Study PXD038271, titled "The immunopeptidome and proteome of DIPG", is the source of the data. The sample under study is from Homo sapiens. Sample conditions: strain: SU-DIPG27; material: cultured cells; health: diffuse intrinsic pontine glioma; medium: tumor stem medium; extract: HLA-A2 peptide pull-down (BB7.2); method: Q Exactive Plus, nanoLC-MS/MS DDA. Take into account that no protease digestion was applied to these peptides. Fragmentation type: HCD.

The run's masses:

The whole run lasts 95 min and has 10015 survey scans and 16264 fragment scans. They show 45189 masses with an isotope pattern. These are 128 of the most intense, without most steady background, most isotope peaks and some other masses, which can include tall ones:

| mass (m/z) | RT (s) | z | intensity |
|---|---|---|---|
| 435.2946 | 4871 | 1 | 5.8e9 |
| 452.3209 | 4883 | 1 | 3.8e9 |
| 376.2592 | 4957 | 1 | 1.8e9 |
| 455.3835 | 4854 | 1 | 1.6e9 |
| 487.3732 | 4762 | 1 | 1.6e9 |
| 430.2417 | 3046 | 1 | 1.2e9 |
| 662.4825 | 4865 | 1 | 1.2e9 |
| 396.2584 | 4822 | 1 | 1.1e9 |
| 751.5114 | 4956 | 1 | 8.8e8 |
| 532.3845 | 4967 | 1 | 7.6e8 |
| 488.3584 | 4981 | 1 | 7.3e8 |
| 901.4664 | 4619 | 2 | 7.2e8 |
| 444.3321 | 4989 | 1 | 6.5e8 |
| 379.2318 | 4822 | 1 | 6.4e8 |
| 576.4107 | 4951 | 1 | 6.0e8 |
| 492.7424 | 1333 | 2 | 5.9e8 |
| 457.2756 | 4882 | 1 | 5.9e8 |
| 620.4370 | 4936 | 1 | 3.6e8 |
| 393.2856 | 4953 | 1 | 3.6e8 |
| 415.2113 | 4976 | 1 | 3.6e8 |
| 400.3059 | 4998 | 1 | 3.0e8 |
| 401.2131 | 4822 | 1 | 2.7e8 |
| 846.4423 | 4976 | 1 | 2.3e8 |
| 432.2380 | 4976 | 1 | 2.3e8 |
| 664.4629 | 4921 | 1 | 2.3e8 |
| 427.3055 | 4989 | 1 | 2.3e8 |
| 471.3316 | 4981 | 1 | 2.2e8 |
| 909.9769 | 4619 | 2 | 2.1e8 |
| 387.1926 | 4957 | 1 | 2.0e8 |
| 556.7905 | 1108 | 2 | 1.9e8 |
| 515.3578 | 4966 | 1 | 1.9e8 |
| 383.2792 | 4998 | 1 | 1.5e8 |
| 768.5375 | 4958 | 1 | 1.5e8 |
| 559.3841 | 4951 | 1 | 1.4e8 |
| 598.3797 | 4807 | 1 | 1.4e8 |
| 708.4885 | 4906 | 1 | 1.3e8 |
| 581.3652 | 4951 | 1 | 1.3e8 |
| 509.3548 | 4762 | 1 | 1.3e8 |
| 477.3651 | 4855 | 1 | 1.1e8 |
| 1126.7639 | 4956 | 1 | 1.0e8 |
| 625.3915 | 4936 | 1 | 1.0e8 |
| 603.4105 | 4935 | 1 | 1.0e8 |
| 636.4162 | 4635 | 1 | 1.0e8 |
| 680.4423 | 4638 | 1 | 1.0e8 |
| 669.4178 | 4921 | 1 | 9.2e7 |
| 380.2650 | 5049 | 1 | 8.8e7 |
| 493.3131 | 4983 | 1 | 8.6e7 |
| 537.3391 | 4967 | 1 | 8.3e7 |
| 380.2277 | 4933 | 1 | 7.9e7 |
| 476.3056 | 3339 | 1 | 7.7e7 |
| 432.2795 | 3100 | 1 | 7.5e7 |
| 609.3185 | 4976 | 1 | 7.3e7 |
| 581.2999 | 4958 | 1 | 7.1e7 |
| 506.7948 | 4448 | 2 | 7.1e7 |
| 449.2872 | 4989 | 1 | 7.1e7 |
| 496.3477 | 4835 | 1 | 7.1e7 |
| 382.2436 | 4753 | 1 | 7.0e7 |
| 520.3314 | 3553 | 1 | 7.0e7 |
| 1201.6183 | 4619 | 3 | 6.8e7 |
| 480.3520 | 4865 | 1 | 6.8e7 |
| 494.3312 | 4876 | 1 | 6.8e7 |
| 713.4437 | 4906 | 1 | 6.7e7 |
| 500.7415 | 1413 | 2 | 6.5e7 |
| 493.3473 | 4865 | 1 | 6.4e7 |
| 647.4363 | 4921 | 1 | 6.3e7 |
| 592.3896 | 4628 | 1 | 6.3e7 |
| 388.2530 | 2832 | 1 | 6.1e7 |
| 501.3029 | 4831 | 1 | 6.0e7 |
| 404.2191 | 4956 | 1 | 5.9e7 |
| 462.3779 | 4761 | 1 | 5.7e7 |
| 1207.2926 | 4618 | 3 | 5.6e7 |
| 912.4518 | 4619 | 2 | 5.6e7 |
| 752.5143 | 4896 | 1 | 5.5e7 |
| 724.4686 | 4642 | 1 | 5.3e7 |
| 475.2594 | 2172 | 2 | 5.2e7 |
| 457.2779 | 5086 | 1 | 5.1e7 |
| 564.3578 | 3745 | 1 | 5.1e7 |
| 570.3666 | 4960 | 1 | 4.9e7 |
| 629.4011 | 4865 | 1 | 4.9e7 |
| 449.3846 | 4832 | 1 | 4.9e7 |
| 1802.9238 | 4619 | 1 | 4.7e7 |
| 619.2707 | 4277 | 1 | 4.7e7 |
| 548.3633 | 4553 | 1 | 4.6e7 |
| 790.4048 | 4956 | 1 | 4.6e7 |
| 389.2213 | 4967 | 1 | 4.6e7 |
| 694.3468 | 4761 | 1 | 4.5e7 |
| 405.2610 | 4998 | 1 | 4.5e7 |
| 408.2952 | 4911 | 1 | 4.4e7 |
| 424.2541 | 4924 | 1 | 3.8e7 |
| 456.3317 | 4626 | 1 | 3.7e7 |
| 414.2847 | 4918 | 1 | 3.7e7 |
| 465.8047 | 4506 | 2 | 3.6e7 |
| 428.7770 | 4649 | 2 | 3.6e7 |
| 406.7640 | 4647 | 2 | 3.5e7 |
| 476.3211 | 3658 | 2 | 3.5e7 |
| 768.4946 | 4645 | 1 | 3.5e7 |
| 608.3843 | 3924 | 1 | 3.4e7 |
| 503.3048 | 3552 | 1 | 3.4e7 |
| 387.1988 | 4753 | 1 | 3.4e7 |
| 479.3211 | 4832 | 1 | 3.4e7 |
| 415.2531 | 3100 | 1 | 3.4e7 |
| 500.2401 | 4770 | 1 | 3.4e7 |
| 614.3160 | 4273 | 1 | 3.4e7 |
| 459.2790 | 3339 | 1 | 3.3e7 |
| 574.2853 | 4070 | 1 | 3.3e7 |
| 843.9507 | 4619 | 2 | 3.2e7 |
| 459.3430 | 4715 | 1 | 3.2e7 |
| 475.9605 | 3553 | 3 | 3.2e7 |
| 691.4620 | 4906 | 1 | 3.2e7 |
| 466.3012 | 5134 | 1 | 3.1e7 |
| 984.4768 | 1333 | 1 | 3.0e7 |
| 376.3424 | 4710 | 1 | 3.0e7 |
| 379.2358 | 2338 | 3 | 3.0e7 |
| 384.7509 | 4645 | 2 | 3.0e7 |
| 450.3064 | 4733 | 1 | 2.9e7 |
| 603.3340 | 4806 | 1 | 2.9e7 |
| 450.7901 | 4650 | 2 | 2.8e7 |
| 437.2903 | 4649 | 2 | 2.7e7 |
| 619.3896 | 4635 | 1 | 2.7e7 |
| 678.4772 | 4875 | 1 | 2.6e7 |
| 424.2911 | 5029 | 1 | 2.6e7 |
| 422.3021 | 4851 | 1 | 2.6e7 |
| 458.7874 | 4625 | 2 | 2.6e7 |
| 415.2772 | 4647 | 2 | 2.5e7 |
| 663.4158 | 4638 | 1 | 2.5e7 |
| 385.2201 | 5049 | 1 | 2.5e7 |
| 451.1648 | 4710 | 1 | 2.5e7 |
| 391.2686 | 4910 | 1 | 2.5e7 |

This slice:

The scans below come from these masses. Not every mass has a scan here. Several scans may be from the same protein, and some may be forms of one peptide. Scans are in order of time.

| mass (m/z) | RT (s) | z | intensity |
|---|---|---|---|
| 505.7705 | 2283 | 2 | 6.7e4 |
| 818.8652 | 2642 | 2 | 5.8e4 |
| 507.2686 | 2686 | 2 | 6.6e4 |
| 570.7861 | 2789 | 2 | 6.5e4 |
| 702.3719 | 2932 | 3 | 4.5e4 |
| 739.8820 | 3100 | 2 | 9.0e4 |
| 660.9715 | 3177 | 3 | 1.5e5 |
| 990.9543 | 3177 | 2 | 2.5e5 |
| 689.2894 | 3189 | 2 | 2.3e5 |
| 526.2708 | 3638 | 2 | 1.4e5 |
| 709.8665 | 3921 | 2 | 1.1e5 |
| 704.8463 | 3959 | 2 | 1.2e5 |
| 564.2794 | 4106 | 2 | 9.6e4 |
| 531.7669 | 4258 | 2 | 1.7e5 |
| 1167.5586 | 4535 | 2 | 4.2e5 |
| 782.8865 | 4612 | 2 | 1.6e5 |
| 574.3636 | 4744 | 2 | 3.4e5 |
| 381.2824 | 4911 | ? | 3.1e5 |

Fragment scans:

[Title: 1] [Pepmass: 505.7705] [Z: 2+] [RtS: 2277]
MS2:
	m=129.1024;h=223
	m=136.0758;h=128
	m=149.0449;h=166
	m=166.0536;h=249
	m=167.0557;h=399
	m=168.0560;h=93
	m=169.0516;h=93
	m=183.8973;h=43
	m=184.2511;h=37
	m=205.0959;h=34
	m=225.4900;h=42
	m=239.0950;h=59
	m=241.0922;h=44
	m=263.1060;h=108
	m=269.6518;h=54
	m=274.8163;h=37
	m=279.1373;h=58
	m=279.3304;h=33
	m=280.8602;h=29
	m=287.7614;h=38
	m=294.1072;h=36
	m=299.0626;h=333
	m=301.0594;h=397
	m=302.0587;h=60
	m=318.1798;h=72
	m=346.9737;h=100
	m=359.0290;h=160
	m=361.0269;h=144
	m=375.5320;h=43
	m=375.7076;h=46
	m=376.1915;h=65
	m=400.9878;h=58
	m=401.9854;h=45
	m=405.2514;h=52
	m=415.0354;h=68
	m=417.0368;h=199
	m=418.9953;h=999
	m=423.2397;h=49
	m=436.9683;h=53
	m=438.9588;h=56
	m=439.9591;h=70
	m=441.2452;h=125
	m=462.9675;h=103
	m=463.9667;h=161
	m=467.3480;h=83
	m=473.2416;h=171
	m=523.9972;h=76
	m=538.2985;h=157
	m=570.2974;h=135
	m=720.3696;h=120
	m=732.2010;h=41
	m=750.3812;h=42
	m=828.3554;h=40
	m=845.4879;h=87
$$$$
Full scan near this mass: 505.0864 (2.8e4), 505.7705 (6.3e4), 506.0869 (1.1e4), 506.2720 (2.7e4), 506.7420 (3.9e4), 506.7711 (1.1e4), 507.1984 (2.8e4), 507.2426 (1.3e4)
Match: (+42.01)-AAKQPPPLM(+15.99)
Probability correct: 0.99
Marked peaks: 166.05 y1, 269.65 b5++, 279.14 y2, 318.18 b6++, 376.19 y3, 441.25 b4, 473.24 y4, 538.30 b5, 570.30 y5, 845.49 b8

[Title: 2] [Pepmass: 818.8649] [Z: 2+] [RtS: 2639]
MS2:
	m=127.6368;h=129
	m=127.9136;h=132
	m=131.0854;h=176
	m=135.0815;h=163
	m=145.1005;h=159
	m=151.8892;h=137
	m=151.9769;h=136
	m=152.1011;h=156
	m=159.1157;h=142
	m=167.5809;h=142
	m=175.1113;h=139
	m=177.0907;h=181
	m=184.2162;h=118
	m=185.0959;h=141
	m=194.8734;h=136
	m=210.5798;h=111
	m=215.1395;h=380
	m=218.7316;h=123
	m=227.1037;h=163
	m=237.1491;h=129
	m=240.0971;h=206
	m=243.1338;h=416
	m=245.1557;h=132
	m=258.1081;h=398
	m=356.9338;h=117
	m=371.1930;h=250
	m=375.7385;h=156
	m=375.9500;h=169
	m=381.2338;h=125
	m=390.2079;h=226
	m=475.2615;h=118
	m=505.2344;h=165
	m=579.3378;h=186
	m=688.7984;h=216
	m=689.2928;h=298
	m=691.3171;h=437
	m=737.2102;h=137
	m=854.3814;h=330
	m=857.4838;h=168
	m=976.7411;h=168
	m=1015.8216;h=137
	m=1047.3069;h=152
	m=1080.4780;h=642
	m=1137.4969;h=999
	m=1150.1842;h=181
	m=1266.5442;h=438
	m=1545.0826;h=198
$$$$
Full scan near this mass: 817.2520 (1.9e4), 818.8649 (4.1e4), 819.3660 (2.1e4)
Match: IEQEGPEYWDRNT
Probability correct: 0.99
Marked peaks: 215.14 a2, 227.10 int PE, 240.10 int EQ-H2O, 243.13 b2, 258.11 int EQ, 371.19 b3, 390.21 y3, 505.23 y4, 688.80 y11-H2O++, 689.29 y11-NH3++, 691.32 y5, 854.38 y6, 1080.48 y8, 1137.50 y9, 1266.54 y10

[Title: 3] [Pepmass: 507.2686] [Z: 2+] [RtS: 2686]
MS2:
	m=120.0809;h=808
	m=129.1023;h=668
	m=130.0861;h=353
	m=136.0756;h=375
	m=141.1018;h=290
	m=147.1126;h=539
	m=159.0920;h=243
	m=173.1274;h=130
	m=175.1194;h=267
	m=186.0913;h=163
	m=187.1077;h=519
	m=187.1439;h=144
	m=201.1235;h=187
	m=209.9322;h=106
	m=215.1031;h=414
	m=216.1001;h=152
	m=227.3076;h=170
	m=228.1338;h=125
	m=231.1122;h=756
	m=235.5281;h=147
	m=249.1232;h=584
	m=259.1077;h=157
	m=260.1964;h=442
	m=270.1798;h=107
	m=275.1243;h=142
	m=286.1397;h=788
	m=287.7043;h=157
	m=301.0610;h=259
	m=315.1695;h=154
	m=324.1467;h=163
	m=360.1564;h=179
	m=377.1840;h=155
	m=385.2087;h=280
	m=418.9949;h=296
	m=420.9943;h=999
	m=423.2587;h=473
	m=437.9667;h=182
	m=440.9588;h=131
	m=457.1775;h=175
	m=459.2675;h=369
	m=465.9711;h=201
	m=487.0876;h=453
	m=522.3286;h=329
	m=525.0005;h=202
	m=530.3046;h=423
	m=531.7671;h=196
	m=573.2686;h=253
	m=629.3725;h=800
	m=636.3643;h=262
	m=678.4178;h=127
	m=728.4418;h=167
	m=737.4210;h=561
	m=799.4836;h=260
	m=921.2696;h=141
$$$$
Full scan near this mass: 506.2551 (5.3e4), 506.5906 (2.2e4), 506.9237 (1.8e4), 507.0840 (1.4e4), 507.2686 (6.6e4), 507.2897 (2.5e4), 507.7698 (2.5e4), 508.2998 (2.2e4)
Match: no peptide assigned

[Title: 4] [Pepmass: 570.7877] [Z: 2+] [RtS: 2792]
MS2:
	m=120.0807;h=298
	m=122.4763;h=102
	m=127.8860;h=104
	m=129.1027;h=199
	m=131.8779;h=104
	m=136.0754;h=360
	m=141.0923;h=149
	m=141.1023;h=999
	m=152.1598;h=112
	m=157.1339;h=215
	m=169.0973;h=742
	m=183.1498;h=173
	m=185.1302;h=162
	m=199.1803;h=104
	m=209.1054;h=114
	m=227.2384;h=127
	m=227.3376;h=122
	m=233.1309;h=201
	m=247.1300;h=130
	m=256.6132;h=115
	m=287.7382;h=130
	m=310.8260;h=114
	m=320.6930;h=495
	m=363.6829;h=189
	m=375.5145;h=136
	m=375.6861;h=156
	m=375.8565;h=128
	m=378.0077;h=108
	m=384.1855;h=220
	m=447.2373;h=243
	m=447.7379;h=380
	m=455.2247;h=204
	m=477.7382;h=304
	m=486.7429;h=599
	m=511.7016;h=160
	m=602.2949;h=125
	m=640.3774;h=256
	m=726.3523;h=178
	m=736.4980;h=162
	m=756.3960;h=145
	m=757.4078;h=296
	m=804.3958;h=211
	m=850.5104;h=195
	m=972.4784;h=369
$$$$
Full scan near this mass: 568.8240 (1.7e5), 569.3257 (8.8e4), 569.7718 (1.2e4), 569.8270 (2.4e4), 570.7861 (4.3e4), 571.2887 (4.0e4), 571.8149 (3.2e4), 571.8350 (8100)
Match: PAPATTFAHLD
Probability correct: 0.99
Marked peaks: 120.08 F immonium, 141.10 a2, 169.10 b2, 209.11 int AH, 247.13 y2, 384.19 y3, 455.22 y4, 477.74 y9-H2O++, 486.74 y9++, 602.29 y5, 804.40 y7, 972.48 y9

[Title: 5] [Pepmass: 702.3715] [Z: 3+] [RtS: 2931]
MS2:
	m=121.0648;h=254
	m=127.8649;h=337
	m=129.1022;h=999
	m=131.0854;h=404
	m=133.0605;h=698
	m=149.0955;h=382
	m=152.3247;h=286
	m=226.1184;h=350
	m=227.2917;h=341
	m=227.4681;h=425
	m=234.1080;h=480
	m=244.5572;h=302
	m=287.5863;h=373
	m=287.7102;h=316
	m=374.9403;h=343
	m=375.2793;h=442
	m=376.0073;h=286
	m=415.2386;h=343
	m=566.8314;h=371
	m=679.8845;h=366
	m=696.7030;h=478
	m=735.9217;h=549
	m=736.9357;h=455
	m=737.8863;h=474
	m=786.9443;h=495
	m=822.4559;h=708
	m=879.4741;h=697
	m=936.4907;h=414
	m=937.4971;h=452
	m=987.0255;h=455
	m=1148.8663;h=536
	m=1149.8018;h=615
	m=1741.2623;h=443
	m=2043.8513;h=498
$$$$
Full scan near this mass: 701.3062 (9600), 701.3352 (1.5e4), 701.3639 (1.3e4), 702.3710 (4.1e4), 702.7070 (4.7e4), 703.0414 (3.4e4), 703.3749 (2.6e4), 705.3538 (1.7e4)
Match: DKYKNIGAKLVQDVANNTN
Probability correct: 0.90
Marked peaks: 133.06 y1, 226.12 b2-H2O, 234.11 y2, 679.88 b12++, 696.70 p-NH3+++, 786.94 b14++, 822.46 b15++, 879.47 b16++, 936.49 b17++, 987.03 b18++

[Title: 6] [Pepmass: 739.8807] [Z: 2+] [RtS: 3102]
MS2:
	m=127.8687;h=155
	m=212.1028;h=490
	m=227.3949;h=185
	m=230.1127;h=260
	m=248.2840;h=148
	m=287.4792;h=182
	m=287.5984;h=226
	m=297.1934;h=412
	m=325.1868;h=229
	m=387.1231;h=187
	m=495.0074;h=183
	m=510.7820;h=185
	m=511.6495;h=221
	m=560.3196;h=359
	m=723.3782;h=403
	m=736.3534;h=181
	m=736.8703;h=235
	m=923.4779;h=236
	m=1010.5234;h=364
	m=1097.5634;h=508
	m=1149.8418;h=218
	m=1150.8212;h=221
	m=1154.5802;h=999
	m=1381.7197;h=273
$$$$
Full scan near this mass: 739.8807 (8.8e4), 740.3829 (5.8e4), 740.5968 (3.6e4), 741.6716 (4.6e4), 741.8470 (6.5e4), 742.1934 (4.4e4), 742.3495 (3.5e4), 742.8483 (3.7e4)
Match: PGGLGSSSLYGLGASR
Probability correct: 0.99
Marked peaks: 212.10 b3, 297.19 a4, 325.19 b4, 560.32 y6, 723.38 y7, 923.48 y9, 1010.52 y10, 1097.56 y11, 1154.58 y12, 1381.72 y15

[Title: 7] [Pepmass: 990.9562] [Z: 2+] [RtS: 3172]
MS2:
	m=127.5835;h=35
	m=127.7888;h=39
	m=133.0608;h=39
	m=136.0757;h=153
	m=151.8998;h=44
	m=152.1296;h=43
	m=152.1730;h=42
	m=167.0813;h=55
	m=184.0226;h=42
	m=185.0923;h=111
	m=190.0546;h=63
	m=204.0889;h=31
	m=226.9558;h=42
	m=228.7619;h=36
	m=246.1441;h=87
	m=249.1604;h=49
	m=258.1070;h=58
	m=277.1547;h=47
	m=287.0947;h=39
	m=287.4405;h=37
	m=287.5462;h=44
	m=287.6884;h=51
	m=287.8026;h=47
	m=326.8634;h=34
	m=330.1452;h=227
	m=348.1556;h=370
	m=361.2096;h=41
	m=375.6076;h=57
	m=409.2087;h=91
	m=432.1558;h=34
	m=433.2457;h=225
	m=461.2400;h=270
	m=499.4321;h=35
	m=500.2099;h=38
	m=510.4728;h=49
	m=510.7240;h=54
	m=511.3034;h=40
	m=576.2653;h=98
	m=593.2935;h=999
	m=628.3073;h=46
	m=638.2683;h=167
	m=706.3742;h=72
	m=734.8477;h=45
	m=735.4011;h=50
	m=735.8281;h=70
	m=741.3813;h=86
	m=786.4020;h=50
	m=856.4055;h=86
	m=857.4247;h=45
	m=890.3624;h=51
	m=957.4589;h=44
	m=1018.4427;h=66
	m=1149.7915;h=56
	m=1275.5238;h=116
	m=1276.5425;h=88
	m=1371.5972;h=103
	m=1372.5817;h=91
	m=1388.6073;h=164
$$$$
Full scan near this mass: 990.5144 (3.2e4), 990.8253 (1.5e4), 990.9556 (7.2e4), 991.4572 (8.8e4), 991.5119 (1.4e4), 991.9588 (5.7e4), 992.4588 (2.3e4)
Match: (+42.01)-M(+15.99)NQTDKNQQEIPSYLN
Probability correct: 0.99
Marked peaks: 133.06 y1, 136.08 Y immonium, 167.08 int PS-H2O, 185.09 int PS, 190.05 b1, 246.14 y2, 249.16 int YL-CO, 258.11 int QE, 277.15 int YL, 330.15 int PSY-H2O, 348.16 int PSY, 409.21 y3, 432.16 b3, 461.24 int IPSY, 500.21 int NQQE, 576.27 y5-NH3, 593.29 y5, 638.27 b10++, 706.37 y6, 890.36 b7, 1018.44 b8, 1275.52 b10, 1371.60 b11-NH3, 1388.61 b11

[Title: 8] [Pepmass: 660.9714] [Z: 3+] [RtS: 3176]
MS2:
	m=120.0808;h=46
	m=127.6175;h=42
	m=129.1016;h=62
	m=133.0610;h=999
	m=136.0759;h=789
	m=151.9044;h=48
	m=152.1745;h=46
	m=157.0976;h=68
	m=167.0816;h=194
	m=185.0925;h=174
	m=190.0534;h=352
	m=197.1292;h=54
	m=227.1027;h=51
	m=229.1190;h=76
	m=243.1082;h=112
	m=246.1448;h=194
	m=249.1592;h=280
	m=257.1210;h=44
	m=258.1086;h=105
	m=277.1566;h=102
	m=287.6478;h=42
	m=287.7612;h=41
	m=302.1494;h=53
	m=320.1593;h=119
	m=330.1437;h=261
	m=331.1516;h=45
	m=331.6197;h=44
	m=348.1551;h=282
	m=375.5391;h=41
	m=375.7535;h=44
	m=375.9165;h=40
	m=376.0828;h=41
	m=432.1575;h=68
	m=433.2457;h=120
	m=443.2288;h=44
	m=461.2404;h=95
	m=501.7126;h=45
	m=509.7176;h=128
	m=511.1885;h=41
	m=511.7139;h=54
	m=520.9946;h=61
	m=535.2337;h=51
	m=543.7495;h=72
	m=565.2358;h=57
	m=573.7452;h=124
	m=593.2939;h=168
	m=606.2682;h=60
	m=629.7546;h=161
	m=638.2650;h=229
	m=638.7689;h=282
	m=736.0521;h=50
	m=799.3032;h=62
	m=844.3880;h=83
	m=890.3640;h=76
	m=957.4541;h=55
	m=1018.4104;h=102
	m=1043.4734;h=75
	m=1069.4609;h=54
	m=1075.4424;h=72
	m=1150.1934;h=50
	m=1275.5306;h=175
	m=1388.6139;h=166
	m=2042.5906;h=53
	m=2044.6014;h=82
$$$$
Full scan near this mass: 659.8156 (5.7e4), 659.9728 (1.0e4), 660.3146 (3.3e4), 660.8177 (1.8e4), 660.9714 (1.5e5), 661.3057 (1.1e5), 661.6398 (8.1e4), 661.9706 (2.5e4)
The same neutral mass as scan 7, at another charge and at about the same time. The peaks in common include that scan's b3, b7, b10, b10++, b11, y1, y2 and y5.
Match: (+42.01)-M(+15.99)NQTDKNQQEIPSYLN
Probability correct: 0.99
Marked peaks: 133.06 y1, 136.08 Y immonium, 157.10 int PS-CO, 167.08 int PS-H2O, 185.09 int PS, 190.05 b1, 229.12 y2-NH3, 243.11 int NQ, 246.14 y2, 249.16 int YL-CO, 258.11 int QE, 277.16 int YL, 330.14 int PSY-H2O, 348.16 int PSY, 432.16 b3, 461.24 int IPSY, 509.72 b8++, 565.24 b9-NH3++, 573.75 b9++, 593.29 y5, 629.75 b10-NH3++, 638.27 b10++, 638.77 b10++ isotope, 890.36 b7, 1275.53 b10, 1388.61 b11

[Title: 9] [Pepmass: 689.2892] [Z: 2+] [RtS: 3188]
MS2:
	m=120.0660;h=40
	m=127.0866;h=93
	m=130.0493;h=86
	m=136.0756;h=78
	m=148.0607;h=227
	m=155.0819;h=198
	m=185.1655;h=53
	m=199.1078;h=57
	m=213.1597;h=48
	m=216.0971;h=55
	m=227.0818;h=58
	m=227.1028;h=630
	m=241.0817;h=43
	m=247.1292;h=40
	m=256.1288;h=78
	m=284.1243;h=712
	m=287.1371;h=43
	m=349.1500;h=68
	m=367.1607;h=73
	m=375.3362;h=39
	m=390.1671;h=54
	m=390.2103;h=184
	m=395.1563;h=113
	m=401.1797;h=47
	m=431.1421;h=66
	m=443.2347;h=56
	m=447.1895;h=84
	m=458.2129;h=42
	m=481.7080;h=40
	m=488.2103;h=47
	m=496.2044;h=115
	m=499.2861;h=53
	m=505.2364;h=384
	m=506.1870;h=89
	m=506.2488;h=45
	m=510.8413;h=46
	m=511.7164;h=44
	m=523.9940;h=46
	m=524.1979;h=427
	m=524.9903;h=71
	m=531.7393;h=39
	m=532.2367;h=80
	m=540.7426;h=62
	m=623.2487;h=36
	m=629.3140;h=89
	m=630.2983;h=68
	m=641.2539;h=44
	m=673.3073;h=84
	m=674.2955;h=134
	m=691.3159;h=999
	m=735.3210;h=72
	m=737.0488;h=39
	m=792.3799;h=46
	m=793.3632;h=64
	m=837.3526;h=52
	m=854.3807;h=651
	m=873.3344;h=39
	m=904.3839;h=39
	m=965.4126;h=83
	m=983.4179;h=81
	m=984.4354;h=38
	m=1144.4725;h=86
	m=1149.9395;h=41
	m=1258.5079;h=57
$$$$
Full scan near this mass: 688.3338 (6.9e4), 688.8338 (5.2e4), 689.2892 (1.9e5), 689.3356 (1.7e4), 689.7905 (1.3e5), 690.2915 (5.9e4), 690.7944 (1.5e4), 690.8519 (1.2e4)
Relative to scan 2, the neutral mass is about 259.15 Da lighter. The peaks in common include that scan's y3, y4, y5 and y6.
Match: (-17.03)-QEGPEYWDRNT
Probability correct: 0.99
Marked peaks: 120.07 y1, 127.09 int GP-CO, 136.08 Y immonium, 155.08 int GP, 199.11 int PE-CO, 216.10 y2-H2O, 227.10 int PE, 241.08 b2, 284.12 int EGP, 367.16 a4, 390.17 int PEY, 390.21 y3, 395.16 b4, 447.19 int GPEY, 458.21 int WDR, 488.21 y4-NH3, 496.20 a5, 505.24 y4, 506.19 b5-H2O, 524.20 b5, 531.74 y8-H2O++, 540.74 y8++, 673.31 y5-H2O, 674.30 y5-NH3, 691.32 y5, 837.35 y6-NH3, 854.38 y6, 873.33 b7, 965.41 y7-H2O, 983.42 y7, 1144.47 b9, 1258.51 b10

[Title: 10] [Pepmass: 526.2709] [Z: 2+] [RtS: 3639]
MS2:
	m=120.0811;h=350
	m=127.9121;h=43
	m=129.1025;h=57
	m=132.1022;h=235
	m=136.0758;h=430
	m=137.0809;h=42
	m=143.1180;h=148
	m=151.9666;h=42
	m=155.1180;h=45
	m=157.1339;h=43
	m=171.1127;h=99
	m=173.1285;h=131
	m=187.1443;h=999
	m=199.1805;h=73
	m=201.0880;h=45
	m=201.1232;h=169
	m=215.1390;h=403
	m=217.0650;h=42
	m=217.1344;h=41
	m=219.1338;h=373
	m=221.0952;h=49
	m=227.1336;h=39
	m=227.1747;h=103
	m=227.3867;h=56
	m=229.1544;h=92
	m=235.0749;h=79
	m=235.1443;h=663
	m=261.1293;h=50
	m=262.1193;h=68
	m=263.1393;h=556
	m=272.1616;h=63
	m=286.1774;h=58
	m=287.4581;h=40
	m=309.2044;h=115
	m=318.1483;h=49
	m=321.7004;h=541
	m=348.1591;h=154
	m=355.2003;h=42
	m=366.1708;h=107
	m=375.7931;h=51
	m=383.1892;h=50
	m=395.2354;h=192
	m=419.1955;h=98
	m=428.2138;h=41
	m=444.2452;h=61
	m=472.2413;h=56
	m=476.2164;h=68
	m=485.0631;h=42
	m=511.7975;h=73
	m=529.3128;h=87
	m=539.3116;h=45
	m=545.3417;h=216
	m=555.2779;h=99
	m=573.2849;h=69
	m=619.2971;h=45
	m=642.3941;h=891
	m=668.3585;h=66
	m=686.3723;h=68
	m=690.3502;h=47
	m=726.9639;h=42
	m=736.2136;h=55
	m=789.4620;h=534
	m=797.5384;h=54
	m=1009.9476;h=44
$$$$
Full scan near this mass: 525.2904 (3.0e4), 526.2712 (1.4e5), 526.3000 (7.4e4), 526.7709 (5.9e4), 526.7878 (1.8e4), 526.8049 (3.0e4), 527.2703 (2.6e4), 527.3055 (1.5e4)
Match: TLAETGLM(+15.99)SL
Probability correct: 0.99
Marked peaks: 132.10 y1, 187.14 a2, 201.12 y2-H2O, 215.14 b2, 219.13 y2, 272.16 int TGL, 286.18 b3, 318.15 int GLM(+15.99), 348.16 y3-H2O, 366.17 y3, 419.20 int TGLM(+15.99), 555.28 b6-H2O, 573.28 b6, 668.36 b7-H2O, 686.37 b7

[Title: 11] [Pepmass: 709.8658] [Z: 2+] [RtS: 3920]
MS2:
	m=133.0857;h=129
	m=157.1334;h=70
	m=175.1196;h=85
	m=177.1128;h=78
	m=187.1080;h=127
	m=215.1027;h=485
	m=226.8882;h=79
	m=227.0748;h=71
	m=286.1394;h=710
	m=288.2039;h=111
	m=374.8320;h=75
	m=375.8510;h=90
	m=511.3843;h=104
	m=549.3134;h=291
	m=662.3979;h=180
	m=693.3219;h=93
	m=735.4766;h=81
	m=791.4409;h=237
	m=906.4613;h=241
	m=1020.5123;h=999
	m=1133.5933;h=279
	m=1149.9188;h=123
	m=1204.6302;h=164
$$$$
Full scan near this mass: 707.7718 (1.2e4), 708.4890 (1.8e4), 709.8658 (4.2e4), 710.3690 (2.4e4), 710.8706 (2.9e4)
Match: VDALNDEINFLR
Probability correct: 0.99
Marked peaks: 175.12 y1, 187.11 a2, 215.10 b2, 286.14 b3, 288.20 y2, 549.31 y4, 662.40 y5, 791.44 y6, 906.46 y7, 1020.51 y8, 1133.59 y9, 1204.63 y10

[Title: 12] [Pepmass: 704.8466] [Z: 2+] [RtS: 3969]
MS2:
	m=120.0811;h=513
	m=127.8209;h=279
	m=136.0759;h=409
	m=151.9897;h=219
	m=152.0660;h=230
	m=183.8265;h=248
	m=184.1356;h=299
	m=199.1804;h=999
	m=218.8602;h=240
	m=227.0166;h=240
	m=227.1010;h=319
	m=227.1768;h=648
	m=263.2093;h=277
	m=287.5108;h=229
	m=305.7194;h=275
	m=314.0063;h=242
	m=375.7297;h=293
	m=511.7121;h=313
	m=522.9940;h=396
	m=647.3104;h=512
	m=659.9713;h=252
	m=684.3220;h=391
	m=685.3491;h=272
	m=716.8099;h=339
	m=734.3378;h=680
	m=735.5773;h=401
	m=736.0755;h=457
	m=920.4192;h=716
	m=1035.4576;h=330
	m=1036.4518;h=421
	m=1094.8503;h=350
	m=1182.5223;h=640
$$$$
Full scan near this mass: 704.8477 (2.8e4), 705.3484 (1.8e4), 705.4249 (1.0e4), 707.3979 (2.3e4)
Match: LLFDWSGTGRADA
Probability correct: 0.90
Marked peaks: 120.08 F immonium, 199.18 a2, 227.18 b2, 647.31 y7, 734.34 y8, 920.42 y9, 1035.46 y10, 1036.45 y10 isotope, 1182.52 y11

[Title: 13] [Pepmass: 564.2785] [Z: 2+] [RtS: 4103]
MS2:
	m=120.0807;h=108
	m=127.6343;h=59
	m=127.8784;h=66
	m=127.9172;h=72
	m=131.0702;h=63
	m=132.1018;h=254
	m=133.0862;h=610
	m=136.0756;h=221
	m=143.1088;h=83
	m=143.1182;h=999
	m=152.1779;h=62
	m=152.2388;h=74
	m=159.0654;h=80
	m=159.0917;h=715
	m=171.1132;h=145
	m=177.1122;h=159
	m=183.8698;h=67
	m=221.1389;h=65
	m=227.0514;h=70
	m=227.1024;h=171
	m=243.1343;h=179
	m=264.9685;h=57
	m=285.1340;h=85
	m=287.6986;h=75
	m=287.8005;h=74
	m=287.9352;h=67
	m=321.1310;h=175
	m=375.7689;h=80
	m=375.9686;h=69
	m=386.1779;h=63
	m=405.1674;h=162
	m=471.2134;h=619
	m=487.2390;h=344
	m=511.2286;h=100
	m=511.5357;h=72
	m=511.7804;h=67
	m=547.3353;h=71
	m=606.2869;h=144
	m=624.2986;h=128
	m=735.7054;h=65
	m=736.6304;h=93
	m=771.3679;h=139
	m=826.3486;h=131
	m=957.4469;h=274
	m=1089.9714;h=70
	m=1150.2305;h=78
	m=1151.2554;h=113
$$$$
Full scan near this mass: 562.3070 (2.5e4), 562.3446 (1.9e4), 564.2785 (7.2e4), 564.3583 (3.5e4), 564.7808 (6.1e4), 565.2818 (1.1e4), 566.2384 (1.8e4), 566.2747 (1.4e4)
Match: GLWFHPEEL
Probability correct: 0.99
Marked peaks: 120.08 F immonium, 132.10 y1, 143.12 a2, 159.09 W immonium, 171.11 b2, 227.10 int PE, 243.13 y2-H2O, 285.13 int FH, 471.21 int WFH, 487.24 y4, 511.23 int FHPE, 606.29 y5-H2O, 624.30 y5, 771.37 y6, 957.45 y7

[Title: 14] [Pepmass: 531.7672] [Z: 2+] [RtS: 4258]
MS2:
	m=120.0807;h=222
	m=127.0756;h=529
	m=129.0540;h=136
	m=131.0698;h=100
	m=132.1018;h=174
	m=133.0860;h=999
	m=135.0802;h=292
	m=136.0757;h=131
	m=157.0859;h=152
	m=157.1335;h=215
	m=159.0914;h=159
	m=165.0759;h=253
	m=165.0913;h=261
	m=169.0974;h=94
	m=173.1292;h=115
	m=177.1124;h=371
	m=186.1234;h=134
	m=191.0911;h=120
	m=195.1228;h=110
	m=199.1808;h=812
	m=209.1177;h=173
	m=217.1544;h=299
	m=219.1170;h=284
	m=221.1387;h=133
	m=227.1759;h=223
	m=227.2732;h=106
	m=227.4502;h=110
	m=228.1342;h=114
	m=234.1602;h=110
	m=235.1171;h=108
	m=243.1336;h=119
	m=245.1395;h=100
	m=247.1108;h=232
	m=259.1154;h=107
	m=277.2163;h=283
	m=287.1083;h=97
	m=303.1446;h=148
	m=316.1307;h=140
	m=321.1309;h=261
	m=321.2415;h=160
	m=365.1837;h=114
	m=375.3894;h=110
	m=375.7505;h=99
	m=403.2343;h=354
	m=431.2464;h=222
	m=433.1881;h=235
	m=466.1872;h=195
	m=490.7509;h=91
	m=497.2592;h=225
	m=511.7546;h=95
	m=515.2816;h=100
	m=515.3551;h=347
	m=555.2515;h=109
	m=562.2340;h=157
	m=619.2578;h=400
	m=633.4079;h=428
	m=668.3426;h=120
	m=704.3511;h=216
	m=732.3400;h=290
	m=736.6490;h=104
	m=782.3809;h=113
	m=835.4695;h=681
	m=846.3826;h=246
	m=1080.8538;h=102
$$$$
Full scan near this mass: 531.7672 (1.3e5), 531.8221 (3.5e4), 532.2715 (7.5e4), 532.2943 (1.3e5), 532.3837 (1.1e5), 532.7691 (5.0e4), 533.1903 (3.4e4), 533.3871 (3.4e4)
Match: M(+15.99)VWEGLNVV
Probability correct: 0.99
Marked peaks: 159.09 W immonium, 217.15 y2, 219.12 a2, 247.11 b2, 433.19 b3, 562.23 b4, 619.26 b5, 668.34 b6-CH4SO, 732.34 b6, 782.38 b7-CH4SO, 846.38 b7

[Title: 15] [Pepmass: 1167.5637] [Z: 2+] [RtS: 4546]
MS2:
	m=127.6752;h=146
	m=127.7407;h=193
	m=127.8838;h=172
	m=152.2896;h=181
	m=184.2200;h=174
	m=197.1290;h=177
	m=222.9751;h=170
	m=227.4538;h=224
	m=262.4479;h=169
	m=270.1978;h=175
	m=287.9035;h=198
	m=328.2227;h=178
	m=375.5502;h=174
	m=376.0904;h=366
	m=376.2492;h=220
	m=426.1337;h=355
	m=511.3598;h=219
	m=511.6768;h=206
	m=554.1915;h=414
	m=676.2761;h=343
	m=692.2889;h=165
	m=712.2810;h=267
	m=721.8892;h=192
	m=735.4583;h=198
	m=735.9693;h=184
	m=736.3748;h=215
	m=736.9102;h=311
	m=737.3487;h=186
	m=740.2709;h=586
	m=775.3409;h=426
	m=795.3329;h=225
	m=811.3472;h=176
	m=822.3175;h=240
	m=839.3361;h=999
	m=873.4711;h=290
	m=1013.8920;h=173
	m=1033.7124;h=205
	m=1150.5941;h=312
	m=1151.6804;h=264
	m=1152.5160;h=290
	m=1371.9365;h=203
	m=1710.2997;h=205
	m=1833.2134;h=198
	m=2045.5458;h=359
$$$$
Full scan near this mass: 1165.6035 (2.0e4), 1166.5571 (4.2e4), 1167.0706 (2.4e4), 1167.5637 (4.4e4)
Match: not identified

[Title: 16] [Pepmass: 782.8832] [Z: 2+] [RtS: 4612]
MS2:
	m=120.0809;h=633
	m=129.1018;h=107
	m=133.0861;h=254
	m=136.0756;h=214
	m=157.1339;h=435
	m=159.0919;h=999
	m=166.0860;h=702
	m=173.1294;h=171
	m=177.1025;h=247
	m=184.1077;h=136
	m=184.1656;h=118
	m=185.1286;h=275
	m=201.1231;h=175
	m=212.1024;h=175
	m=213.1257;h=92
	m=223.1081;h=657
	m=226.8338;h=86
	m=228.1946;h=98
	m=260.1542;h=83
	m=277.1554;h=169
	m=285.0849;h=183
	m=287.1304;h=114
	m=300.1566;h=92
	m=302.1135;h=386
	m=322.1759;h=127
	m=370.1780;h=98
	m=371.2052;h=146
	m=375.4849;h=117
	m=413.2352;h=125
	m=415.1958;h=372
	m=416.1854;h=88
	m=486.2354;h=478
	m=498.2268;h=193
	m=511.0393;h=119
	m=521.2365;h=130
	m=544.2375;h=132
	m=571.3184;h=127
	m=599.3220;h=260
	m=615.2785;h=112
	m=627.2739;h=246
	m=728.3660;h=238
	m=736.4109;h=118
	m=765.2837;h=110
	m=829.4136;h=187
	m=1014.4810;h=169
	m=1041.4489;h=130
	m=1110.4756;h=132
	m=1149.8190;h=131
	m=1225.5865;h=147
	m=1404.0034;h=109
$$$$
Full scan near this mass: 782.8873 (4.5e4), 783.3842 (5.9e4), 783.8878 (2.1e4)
Match: ALWDIETGQQTVGF
Probability correct: 0.99
Marked peaks: 120.08 F immonium, 157.13 a2, 159.09 W immonium, 166.09 y1, 173.13 int TV-CO, 185.13 b2, 201.12 int TV, 223.11 y2, 302.11 int WD, 322.18 y3, 371.21 b3, 415.20 int LWD, 486.24 b4, 544.24 int WDIE, 599.32 b5, 728.37 b6, 829.41 b7, 1014.48 b9, 1225.59 b11-H2O

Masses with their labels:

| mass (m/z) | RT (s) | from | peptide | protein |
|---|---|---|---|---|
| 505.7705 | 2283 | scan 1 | (+42.01)-AAKQPPPLM(+15.99) | TP53I11 |
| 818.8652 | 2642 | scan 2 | IEQEGPEYWDRNT | HLA-B |
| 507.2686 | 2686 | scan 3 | unlabelled | - |
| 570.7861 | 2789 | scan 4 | PAPATTFAHLD | ATP5F1B |
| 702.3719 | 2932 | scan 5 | DKYKNIGAKLVQDVANNTN | HSPD1 |
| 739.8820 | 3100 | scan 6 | PGGLGSSSLYGLGASR | KRT7 (or a close relative) |
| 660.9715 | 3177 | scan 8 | (+42.01)-M(+15.99)NQTDKNQQEIPSYLN | TMEM263 |
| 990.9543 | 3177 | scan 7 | (+42.01)-M(+15.99)NQTDKNQQEIPSYLN | TMEM263 |
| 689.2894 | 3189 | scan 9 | (-17.03)-QEGPEYWDRNT | HLA-B |
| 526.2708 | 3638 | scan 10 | TLAETGLM(+15.99)SL | TP53I11 |
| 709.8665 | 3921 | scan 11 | VDALNDEINFLR | KRT7 (or a close relative) |
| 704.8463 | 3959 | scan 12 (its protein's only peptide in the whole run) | LLFDWSGTGRADA | ULBP3 (rests on one peptide) |
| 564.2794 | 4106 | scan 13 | GLWFHPEEL | NME1 |
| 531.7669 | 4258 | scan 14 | M(+15.99)VWEGLNVV | NME2 (or a close relative) |
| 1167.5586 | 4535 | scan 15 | unlabelled | - |
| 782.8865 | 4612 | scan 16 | ALWDIETGQQTVGF | GNB2 |
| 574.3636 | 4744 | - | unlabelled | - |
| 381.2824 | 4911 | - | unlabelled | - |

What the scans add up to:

- Scans 1 and 10: 2 peptides of Tumor protein p53-inducible protein 11 (TP53I11, O14683). These scans cover residues 2-10 and 150-159 of its 189 residues.
- Scans 2 and 9: 2 peptides of HLA class I histocompatibility antigen, B alpha chain (HLA-B, P01889). These scans cover residues 76-88 of its 362 residues.
- Scans 6 and 11: 2 peptides of Keratin, type II cytoskeletal 7 (KRT7, P08729). These scans cover residues 31-46 and 215-226 of its 469 residues.